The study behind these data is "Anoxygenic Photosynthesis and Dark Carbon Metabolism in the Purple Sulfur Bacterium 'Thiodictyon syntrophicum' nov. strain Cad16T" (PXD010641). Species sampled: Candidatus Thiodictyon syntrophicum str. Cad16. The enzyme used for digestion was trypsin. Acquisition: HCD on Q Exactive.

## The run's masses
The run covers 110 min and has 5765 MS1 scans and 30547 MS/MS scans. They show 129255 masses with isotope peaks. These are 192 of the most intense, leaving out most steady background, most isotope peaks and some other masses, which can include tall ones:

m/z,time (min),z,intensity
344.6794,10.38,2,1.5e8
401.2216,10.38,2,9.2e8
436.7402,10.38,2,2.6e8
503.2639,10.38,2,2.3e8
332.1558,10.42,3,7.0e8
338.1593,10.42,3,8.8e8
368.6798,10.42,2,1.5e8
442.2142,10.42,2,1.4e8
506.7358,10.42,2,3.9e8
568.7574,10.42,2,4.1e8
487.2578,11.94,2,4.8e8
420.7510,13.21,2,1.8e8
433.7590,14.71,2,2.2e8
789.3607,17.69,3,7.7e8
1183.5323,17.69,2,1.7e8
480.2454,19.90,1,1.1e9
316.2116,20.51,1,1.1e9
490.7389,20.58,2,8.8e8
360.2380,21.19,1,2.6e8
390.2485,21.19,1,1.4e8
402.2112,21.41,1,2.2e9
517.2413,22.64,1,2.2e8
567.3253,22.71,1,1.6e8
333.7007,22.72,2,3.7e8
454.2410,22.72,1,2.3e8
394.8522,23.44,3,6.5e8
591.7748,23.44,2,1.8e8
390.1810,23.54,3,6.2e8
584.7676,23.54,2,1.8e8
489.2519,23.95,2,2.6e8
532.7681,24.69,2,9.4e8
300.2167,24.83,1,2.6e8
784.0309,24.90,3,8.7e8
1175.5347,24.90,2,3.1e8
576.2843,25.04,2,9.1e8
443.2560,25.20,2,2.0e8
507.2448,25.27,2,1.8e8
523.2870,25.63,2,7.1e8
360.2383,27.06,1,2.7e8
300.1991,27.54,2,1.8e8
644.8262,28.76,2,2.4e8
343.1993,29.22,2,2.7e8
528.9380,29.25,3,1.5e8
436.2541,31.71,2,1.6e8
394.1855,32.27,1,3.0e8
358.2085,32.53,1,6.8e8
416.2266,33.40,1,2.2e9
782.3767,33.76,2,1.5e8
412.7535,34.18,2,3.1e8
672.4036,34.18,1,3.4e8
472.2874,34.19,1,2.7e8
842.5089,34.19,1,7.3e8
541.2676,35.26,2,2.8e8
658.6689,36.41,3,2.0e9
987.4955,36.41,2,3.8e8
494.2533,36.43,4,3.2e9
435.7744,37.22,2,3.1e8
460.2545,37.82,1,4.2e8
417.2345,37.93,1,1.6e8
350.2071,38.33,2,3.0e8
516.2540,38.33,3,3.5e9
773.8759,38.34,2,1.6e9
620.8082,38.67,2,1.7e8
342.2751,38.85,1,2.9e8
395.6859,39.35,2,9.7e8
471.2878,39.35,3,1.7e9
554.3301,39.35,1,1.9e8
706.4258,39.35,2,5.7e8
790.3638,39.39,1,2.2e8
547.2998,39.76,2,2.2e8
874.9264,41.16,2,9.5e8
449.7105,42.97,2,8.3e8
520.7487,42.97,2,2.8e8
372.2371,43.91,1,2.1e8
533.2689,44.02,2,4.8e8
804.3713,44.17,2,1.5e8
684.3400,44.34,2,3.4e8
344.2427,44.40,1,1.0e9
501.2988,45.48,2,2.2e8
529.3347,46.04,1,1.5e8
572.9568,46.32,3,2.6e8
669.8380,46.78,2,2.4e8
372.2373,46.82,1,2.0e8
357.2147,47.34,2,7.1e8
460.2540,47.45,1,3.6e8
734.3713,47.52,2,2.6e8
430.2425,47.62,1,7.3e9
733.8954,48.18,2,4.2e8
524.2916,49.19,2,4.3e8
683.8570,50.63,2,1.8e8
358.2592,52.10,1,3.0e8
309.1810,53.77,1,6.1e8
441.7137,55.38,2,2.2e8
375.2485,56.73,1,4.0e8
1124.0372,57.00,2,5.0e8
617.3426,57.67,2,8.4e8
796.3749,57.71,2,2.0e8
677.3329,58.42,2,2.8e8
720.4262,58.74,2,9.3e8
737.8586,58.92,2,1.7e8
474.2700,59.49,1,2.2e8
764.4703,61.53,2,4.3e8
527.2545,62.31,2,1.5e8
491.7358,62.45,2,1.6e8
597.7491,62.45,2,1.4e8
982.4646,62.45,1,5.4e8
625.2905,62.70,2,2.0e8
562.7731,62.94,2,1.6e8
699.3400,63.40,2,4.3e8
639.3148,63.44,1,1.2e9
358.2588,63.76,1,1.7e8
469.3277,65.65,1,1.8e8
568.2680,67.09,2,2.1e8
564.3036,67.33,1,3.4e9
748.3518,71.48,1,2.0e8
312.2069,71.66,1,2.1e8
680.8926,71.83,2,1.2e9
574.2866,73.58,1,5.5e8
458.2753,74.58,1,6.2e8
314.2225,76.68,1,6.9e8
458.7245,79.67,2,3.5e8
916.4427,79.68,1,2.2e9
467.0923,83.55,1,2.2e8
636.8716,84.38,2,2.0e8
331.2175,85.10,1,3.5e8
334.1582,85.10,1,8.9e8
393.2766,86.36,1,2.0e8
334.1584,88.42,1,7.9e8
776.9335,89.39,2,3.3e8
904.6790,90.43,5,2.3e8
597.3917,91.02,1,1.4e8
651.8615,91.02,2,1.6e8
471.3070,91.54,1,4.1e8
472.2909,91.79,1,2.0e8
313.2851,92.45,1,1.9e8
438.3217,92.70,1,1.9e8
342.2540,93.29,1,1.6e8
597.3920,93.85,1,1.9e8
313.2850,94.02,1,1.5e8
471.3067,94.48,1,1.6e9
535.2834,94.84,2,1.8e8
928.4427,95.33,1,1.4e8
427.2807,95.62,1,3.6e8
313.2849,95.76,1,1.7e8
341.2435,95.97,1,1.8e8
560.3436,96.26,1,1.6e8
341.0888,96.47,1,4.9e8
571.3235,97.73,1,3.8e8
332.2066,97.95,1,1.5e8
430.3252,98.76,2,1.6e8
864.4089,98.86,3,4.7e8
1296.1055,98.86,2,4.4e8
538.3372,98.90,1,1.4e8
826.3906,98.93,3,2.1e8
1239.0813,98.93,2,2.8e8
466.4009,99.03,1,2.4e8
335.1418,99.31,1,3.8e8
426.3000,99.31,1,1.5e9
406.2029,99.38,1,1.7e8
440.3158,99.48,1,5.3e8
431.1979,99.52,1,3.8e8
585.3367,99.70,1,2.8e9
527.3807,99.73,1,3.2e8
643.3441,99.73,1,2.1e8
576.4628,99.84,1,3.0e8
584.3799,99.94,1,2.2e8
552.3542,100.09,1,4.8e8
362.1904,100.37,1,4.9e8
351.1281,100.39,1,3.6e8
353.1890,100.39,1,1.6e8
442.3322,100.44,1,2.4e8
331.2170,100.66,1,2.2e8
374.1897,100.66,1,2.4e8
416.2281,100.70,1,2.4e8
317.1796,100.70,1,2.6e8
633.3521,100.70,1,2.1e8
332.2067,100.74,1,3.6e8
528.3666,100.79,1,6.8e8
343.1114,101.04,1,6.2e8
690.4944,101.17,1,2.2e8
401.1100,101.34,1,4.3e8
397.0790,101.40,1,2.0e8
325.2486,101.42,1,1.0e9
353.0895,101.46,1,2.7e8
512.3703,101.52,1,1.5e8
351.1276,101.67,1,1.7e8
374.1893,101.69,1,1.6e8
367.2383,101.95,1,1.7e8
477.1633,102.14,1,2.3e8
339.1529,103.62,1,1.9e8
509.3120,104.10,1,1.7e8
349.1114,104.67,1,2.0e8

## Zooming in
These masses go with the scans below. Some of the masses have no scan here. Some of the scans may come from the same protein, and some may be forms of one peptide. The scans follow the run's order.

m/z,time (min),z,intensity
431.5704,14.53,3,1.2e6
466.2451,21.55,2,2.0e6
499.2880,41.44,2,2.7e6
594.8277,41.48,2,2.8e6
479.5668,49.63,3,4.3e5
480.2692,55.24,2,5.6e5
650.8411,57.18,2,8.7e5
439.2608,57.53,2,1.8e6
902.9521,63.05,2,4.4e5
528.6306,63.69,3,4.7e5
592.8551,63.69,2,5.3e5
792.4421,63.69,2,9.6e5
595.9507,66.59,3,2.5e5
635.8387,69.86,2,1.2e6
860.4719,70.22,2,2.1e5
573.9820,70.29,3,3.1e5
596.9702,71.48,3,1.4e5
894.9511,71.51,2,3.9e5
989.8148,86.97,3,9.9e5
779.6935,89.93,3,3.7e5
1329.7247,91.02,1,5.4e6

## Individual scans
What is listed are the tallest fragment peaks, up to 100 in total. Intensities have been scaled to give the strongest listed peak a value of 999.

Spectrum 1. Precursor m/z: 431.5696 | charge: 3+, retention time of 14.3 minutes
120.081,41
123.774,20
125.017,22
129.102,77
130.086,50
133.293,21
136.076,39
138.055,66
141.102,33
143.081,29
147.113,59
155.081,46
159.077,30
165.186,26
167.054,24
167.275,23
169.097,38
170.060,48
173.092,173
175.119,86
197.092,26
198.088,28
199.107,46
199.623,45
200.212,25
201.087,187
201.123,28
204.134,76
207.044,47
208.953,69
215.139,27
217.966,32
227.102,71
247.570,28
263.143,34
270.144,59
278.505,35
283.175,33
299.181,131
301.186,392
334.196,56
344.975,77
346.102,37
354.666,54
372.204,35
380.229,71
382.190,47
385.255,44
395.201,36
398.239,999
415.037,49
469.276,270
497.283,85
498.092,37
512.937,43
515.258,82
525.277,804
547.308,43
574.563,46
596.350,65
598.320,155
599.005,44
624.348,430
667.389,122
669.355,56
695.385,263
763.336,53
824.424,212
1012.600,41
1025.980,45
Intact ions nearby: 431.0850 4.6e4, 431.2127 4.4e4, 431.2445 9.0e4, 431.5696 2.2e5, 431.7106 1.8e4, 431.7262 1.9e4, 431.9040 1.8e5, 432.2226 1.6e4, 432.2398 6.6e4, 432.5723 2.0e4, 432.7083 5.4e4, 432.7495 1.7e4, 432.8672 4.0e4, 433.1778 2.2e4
Peak annotations: y4 398.24, b5 525.28, b6 624.35, y3 301.19, y5 469.28, b7 695.39, b8 824.42, int AE 201.09, int AE-CO 173.09, y6 598.32, b3 299.18, a7 667.39, a5 497.28, y1-H2O 129.10, y2 204.13, int PE 227.10, y4-H2O 380.23, a6 596.35, y1 147.11, y7 669.36, y1-NH3 130.09, int PG 155.08, int PE-CO 199.11, y4(2+) 199.62, int AP 169.10, b5(2+) 263.14, int AP-CO 141.10, y3-H2O 283.18, b2 143.08
Candidates:
1. AARPEVAEAPPGK (0.99)
From: Rrf2 family transcriptional regulator (THSYN_17795, A0A2K8UAL8, Candidatus Thiodictyon)

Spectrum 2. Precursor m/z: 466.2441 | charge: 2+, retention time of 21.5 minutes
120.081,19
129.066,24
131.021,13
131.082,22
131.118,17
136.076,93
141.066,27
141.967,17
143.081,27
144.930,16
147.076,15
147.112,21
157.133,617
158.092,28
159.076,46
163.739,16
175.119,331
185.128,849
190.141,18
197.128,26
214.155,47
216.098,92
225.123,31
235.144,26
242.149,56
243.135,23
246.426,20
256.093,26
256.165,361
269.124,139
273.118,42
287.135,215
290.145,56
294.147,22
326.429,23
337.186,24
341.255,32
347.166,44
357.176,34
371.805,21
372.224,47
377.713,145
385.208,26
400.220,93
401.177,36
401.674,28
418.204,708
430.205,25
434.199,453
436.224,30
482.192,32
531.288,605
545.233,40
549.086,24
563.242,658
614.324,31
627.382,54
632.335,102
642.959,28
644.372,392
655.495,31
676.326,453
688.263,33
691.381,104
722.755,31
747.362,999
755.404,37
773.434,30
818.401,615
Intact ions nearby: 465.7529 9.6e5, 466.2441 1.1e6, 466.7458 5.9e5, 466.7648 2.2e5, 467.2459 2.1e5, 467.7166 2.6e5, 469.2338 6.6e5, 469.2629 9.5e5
Peak annotations: y7 747.36, b2 185.13, y5 563.24, a2 157.13, y8 818.40, y6 676.33, y4 434.20, b3 256.17, y2 290.15, y3 347.17, y2-NH3 273.12, y5-H2O 545.23, int LE-H2O 225.12, int AA 143.08, int AALE 385.21, int ESGR 430.21, int LE 243.14
Candidates:
1. IAALESGRD (0.99)
From: Protease HtpX (htpX, A0A2K8UH23, Candidatus Thiodictyon)

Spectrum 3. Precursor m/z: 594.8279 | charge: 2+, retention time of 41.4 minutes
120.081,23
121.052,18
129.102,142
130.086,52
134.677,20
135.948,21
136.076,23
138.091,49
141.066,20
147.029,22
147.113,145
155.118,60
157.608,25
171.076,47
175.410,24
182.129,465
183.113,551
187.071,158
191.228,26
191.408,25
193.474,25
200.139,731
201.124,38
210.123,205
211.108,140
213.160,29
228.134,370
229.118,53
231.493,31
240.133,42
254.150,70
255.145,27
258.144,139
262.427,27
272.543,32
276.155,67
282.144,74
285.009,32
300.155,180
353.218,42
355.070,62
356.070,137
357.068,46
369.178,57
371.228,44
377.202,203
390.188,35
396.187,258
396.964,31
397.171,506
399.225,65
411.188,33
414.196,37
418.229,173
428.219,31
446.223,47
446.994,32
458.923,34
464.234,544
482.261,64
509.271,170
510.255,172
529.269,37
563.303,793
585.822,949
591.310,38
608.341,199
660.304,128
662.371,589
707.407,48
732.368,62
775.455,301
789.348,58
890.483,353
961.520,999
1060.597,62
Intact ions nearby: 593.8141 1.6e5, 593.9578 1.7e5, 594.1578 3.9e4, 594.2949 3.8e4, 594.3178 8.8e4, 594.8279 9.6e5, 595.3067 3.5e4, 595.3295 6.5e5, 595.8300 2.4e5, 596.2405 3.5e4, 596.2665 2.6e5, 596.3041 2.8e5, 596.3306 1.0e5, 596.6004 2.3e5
Peak annotations: y9 961.52, parent-H2O(2+) 585.82, y5 563.30, a2 200.14, y6 662.37, y4 464.23, b4-NH3 397.17, b2 228.13, y8 890.48, y7 775.46, b4-H2O 396.19, b2-H2O 210.12, y3 377.20, b6-H2O 608.34, int ADL 300.16, b5-NH3 510.26, b5-H2O 509.27, int AD 187.07, y1 147.11, y1-H2O 129.10, b2-NH3 211.11, y2-H2O 258.14, b3-NH3 282.14, y2 276.16, int VADL 399.23, int DL 229.12, y1-NH3 130.09, b7-H2O 707.41, y4-H2O 446.22, int DL-CO 201.12, b4 414.20, int LV 213.16
Candidates:
1. QVADLVVSTEK (0.99)
From: Shikimate kinase (aroK, A0A2K8U4V0, Candidatus Thiodictyon)

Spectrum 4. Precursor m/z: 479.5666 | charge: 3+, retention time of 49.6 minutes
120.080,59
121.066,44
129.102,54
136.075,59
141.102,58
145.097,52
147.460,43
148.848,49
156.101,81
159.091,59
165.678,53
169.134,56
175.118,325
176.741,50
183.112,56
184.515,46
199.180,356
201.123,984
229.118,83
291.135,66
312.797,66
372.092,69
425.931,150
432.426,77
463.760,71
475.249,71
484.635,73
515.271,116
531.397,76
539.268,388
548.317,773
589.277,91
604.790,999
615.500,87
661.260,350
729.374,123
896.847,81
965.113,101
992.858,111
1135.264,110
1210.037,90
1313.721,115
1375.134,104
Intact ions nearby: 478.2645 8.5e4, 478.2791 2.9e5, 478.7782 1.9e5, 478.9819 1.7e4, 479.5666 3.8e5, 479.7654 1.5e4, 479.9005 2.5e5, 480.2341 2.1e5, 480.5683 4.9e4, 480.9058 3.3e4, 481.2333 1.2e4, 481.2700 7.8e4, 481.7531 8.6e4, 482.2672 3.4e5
Peak annotations: y9(2+) 604.79, a2 201.12, y4 548.32, y8(2+) 539.27, y1 175.12, b2 229.12, immonium Y 136.08
Candidates:
1. DLMEERDPLYR (0.90)
From: Shikimate kinase (aroK, A0A2K8U4V0, Candidatus Thiodictyon)

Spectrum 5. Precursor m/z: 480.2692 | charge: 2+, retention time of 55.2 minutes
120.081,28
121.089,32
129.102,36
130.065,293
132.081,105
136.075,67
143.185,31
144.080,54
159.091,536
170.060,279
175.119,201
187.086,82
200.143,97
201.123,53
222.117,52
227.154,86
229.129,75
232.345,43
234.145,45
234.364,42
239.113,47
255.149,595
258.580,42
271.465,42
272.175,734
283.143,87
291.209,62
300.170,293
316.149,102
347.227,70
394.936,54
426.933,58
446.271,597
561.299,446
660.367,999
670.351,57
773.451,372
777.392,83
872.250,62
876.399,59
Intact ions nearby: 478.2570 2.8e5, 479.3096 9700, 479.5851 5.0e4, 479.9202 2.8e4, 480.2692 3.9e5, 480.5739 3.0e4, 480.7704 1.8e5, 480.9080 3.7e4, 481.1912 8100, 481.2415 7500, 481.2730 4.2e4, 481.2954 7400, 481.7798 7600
Peak annotations: y6 660.37, a2 272.18, y4 446.27, immonium W 159.09, y5 561.30, y7 773.45, b2 300.17, y1 175.12, int VDT 316.15, y2-NH3 229.13, int TV 201.12
Candidates:
1. WLVDTVAR (0.99)
From: Protease HtpX (htpX, A0A2K8UH23, Candidatus Thiodictyon)

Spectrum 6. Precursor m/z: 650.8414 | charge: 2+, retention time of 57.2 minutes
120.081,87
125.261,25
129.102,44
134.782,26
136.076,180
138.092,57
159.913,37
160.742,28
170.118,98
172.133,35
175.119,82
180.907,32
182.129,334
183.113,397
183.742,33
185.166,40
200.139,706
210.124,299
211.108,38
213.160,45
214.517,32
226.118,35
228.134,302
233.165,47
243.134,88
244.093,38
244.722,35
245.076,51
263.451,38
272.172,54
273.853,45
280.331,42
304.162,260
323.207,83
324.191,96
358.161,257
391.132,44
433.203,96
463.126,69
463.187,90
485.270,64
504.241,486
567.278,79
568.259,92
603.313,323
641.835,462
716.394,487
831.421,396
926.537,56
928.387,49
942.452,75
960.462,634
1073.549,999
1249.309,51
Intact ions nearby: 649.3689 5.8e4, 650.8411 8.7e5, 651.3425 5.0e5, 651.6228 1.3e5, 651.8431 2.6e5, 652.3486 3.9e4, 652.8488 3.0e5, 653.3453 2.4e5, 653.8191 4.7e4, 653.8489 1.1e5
Peak annotations: y9 1073.55, a2 200.14, y8 960.46, y6 716.39, y4 504.24, parent-H2O(2+) 641.84, y7 831.42, y5 603.31, b2 228.13, b2-H2O 210.12, y2 304.16, int IED 358.16, b3-NH3 324.19, y3 433.20, b5-NH3 568.26, int IE 243.13, b3-H2O 323.21, y1 175.12, b5-H2O 567.28, y8-H2O 942.45, int ED 245.08, int VI 213.16, int VI-CO 185.17, b2-NH3 211.11
Candidates:
1. QVIEDLVAEER (0.99)
From: Shikimate kinase (aroK, A0A2K8U4V0, Candidatus Thiodictyon)

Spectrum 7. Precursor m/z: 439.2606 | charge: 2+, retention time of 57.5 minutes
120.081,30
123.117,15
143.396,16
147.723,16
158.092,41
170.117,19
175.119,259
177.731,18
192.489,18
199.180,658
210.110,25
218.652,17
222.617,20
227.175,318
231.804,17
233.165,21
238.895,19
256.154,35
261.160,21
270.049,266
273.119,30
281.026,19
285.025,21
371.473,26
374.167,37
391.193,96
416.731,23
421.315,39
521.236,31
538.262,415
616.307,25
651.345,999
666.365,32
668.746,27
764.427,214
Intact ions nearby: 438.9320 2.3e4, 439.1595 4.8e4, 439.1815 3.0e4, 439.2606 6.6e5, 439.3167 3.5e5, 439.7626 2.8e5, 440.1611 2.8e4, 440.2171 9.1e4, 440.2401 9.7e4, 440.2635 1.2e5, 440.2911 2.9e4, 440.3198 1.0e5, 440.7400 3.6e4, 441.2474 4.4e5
Peak annotations: y5 651.35, a2 199.18, y4 538.26, b2 227.18, y1 175.12, y6 764.43, y3 391.19, y1-NH3 158.09, y3-NH3 374.17, y4-NH3 521.24, y2-NH3 273.12, immonium F 120.08, int IF-CO 233.17, int IF 261.16
Candidates:
1. ILIFTDR (0.99)
From: Transcriptional regulator (THSYN_14730, A0A2K8U956, Candidatus Thiodictyon)

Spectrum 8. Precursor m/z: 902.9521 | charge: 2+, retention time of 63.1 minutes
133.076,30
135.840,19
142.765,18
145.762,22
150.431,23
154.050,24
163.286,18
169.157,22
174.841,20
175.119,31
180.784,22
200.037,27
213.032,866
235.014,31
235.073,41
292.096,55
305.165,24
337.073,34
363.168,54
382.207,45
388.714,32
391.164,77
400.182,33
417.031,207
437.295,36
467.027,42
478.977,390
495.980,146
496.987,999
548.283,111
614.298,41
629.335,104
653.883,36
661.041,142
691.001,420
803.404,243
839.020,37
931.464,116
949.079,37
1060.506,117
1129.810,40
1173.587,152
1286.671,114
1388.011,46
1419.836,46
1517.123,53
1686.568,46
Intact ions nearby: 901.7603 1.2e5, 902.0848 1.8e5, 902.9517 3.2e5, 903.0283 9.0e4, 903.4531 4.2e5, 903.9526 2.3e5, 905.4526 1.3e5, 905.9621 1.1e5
Peak annotations: y7 803.40, y10 1173.59, y9 1060.51, y8 931.46, y11 1286.67, y4 548.28, b4 391.16, b3 292.10, a4 363.17, b2 235.07, b6-H2O 614.30, y1 175.12
Candidates:
1. SM[Oxidation]GVQIIEQPGTPFER (0.99)
From: Protease HtpX (htpX, A0A2K8UH23, Candidatus Thiodictyon)

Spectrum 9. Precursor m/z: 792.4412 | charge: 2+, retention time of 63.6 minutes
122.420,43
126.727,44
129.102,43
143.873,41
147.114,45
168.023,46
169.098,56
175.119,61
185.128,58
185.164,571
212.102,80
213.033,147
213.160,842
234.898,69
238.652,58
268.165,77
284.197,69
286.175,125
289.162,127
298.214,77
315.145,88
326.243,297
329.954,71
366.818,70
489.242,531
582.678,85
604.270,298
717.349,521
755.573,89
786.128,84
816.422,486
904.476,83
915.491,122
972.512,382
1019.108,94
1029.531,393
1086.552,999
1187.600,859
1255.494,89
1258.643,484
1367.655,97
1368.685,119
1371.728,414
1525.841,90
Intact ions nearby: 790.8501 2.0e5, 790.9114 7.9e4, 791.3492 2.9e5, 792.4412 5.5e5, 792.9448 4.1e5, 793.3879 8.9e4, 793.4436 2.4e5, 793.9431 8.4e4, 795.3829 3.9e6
Peak annotations: y11 1086.55, y12 1187.60, b2 213.16, a2 185.16, y4 489.24, y6 717.35, y7 816.42, y13 1258.64, y14 1371.73, y10 1029.53, y9 972.51, y5 604.27, b3 326.24, y2 289.16, int LAT 286.18, y8 915.49, int LAT-H2O 268.17, int VLA 284.20, y1 175.12, int LA 185.13
Candidates:
1. IVLATGGGVVLDAENR (0.99)
From: Shikimate kinase (aroK, A0A2K8U4V0, Candidatus Thiodictyon)

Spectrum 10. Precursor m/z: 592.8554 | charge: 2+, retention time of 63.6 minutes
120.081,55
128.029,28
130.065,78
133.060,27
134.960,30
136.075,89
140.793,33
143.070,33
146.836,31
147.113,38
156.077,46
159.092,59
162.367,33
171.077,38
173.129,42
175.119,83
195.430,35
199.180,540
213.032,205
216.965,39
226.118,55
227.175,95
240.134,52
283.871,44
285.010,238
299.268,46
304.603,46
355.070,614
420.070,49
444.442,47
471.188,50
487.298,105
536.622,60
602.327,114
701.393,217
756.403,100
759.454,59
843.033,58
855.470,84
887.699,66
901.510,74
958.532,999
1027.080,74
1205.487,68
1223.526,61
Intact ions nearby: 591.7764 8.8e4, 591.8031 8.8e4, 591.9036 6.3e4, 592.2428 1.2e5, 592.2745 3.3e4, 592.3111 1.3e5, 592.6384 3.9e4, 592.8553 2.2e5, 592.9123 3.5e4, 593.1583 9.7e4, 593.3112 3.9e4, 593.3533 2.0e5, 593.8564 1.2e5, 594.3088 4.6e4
Peak annotations: y9 958.53, a2 199.18, y6 701.39, y5 602.33, y4 487.30, b2 227.18, y1 175.12, y8 901.51
Candidates:
1. IIGSLVDQALR (0.99)
From: Protease HtpX (htpX, A0A2K8UH23, Candidatus Thiodictyon)

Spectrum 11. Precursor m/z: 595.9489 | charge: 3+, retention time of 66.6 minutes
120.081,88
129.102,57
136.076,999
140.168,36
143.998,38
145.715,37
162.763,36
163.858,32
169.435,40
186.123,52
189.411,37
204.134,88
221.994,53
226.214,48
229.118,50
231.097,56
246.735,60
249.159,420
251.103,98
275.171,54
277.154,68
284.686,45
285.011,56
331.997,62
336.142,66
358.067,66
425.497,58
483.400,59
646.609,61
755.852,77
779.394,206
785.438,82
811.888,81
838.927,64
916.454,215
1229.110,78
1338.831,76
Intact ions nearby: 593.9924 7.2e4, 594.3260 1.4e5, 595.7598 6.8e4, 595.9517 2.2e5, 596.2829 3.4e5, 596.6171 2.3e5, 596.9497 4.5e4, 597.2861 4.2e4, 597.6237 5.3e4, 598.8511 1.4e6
Peak annotations: immonium Y 136.08, a2 249.16, y8 916.45, y7 779.39, immonium F 120.08, y2 204.13, y14(2+) 811.89, b2 277.15, y1-H2O 129.10, y3 275.17, y2-H2O 186.12, int LD 229.12
Candidates:
1. YLDYDTVHFEDIAGK (0.90)
From: DNA polymerase I (polA, A0A2K8U421, Candidatus Thiodictyon)

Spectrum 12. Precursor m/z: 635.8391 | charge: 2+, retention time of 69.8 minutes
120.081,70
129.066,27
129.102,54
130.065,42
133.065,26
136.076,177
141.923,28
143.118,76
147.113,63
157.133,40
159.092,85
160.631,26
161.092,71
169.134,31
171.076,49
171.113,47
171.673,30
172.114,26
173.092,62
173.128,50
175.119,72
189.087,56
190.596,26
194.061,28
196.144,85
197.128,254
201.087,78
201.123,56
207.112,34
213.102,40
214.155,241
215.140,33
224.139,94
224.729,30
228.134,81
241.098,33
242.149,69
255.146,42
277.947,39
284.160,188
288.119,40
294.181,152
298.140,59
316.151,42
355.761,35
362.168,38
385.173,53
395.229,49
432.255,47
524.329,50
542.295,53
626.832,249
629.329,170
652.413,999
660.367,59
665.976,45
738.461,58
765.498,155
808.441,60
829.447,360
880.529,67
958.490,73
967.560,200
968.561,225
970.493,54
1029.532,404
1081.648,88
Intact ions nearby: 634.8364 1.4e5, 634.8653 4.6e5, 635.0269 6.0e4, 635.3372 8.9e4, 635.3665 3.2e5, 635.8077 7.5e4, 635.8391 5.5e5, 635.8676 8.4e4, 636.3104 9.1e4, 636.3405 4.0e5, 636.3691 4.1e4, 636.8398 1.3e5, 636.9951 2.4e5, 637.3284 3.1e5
Peak annotations: y9 1029.53, y7 829.45, parent-H2O(2+) 626.83, a2 214.16, y5 629.33, y2 294.18, b2-H2O 224.14, y8 958.49, immonium F 120.08, b2 242.15, y1 147.11, y1-H2O 129.10, y4 542.30, y3 395.23, int AES 288.12
Candidates:
1. QLAESLSFTFK (0.99)
From: Shikimate kinase (aroK, A0A2K8U4V0, Candidatus Thiodictyon)
Further peaks fit a co-eluting peptide: TSLSDIPVLAPR (2+, m/z 634.87): y1 175.12, b2 189.09, y6 652.41, y7 765.50, y8 880.53, y9 967.56

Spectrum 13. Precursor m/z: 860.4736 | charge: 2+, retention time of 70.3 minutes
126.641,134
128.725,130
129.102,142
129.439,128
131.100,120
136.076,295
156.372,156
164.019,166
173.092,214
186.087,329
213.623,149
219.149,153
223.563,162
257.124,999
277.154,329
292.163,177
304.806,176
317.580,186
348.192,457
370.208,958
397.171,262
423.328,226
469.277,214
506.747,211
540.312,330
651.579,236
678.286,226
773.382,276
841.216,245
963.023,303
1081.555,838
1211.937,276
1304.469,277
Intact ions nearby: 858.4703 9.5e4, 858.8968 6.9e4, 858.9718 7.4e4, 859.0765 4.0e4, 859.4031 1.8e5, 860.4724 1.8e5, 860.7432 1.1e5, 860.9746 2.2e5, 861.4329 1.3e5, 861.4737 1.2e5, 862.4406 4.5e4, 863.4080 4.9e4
Peak annotations: b3 257.12, b4 370.21, y10 1081.56, b6 540.31, b2 186.09, b5 469.28, y1-H2O 129.10
Candidates:
1. NAALVAVSTGLLQSM[Oxidation]TK (0.90)
From: Protease HtpX (htpX, A0A2K8UH23, Candidatus Thiodictyon)

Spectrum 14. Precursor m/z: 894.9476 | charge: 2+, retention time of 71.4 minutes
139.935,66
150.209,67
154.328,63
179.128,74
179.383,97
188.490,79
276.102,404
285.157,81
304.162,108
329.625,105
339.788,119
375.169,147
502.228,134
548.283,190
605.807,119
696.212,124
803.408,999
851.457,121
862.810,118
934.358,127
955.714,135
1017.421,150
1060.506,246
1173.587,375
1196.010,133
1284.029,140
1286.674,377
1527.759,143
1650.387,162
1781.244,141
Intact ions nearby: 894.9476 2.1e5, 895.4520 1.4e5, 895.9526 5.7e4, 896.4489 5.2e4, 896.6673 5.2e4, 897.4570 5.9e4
Compared with scan 8, this peptide measures about 16.01 Da lighter. Recurring here: that scan's y4, y7, y9, y10 and y11.
Peak annotations: y7 803.41, b3 276.10, y11 1286.67, y10 1173.59, y9 1060.51, y4 548.28, b4 375.17, y2 304.16, int GVQ 285.16
Candidates:
1. SMGVQIIEQPGTPFER (0.99)
From: Protease HtpX (htpX, A0A2K8UH23, Candidatus Thiodictyon)

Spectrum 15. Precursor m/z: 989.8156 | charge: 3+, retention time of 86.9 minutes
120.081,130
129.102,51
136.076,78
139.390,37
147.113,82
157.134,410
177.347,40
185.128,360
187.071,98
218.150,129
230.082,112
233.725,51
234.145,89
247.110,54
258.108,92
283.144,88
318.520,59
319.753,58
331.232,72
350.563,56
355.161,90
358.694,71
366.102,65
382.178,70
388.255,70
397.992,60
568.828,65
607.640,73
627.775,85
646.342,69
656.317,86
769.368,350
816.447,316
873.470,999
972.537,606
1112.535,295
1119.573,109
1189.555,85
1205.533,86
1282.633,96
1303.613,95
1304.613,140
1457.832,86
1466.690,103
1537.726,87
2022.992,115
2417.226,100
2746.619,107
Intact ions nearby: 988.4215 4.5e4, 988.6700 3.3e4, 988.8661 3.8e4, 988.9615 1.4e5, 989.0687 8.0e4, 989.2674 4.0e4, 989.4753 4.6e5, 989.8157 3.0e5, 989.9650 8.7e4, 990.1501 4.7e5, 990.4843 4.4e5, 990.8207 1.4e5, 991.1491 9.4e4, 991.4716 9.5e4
Peak annotations: none
Candidates: unknown
A peptide near this m/z would explain some peaks: AIVNGEYDHLPEQAFYM[Oxidation]VGGIEEAVAK (3+, m/z 989.48): y1 147.11, b2 185.13, y2 218.15, y4 388.26, y6 646.34, y8 816.45, y9 873.47, y10 972.54, b10 1112.54, y11 1119.57, y12 1282.63, b13 1466.69, b14 1537.73

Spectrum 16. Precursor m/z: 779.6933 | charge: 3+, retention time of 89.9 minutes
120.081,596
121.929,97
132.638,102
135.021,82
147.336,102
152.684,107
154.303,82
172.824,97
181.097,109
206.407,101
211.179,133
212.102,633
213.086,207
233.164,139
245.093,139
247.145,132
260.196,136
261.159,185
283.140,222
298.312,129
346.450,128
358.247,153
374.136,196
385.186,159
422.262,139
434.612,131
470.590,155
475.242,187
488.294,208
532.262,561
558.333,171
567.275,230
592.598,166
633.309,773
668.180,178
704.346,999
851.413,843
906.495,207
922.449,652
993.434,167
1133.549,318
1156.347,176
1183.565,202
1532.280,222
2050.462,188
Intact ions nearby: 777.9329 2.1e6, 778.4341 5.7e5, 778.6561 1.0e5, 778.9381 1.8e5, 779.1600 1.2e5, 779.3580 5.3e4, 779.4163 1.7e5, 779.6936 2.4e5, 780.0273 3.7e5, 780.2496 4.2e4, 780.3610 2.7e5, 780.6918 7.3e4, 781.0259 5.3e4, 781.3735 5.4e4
Peak annotations: y6 704.35, y7 851.41, y5 633.31, y8 922.45, int PN 212.10, immonium F 120.08, y4 532.26, y10 1133.55, y10(2+) 567.28, int PNA 283.14, int PD 213.09, b3 374.14, y3 475.24, int IF 261.16, b2 245.09, int IF-CO 233.16, b2-CH4SO 181.10
Candidates:
1. M[Oxidation]PEVGIFDSPDPNAFATGWNR (0.90)
From: Protease HtpX (htpX, A0A2K8UH23, Candidatus Thiodictyon)

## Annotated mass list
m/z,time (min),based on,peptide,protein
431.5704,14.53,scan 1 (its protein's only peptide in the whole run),AARPEVAEAPPGK,Rrf2 family transcriptional regulator (A0A2K8UAL8) (rests on one peptide)
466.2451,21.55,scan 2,IAALESGRD,htpX
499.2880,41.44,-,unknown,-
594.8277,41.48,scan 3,QVADLVVSTEK,aroK
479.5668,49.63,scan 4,DLMEERDPLYR,aroK
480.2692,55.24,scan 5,WLVDTVAR,htpX
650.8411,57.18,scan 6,QVIEDLVAEER,aroK
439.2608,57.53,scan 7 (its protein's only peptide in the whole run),ILIFTDR,Transcriptional regulator (A0A2K8U956) (rests on one peptide)
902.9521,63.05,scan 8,SM[Oxidation]GVQIIEQPGTPFER,htpX
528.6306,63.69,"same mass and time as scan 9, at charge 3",IVLATGGGVVLDAENR,aroK
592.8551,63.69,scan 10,IIGSLVDQALR,htpX
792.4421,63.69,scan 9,IVLATGGGVVLDAENR,aroK
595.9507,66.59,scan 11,YLDYDTVHFEDIAGK,polA
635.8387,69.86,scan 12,QLAESLSFTFK,aroK
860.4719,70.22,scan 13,NAALVAVSTGLLQSM[Oxidation]TK,htpX
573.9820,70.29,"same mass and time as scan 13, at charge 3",NAALVAVSTGLLQSM[Oxidation]TK,htpX
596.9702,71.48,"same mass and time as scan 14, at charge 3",SMGVQIIEQPGTPFER,htpX
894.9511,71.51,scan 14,SMGVQIIEQPGTPFER,htpX
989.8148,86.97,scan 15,unknown,-
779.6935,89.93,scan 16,M[Oxidation]PEVGIFDSPDPNAFATGWNR,htpX
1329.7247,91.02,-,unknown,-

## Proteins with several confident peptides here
- Scans 2, 5, 8, 10, 13, 14 and 16: 6 peptides of Protease HtpX (htpX, A0A2K8UH23, Candidatus Thiodictyon). These scans cover residues 66-89, 98-135, 174-184 and 288-296 of its 296 residues.
- Scans 3, 4, 6, 9 and 12: 5 peptides of Shikimate kinase (aroK, A0A2K8U4V0, Candidatus Thiodictyon). These scans cover residues 23-33, 65-91 and 134-155 of its 174 residues.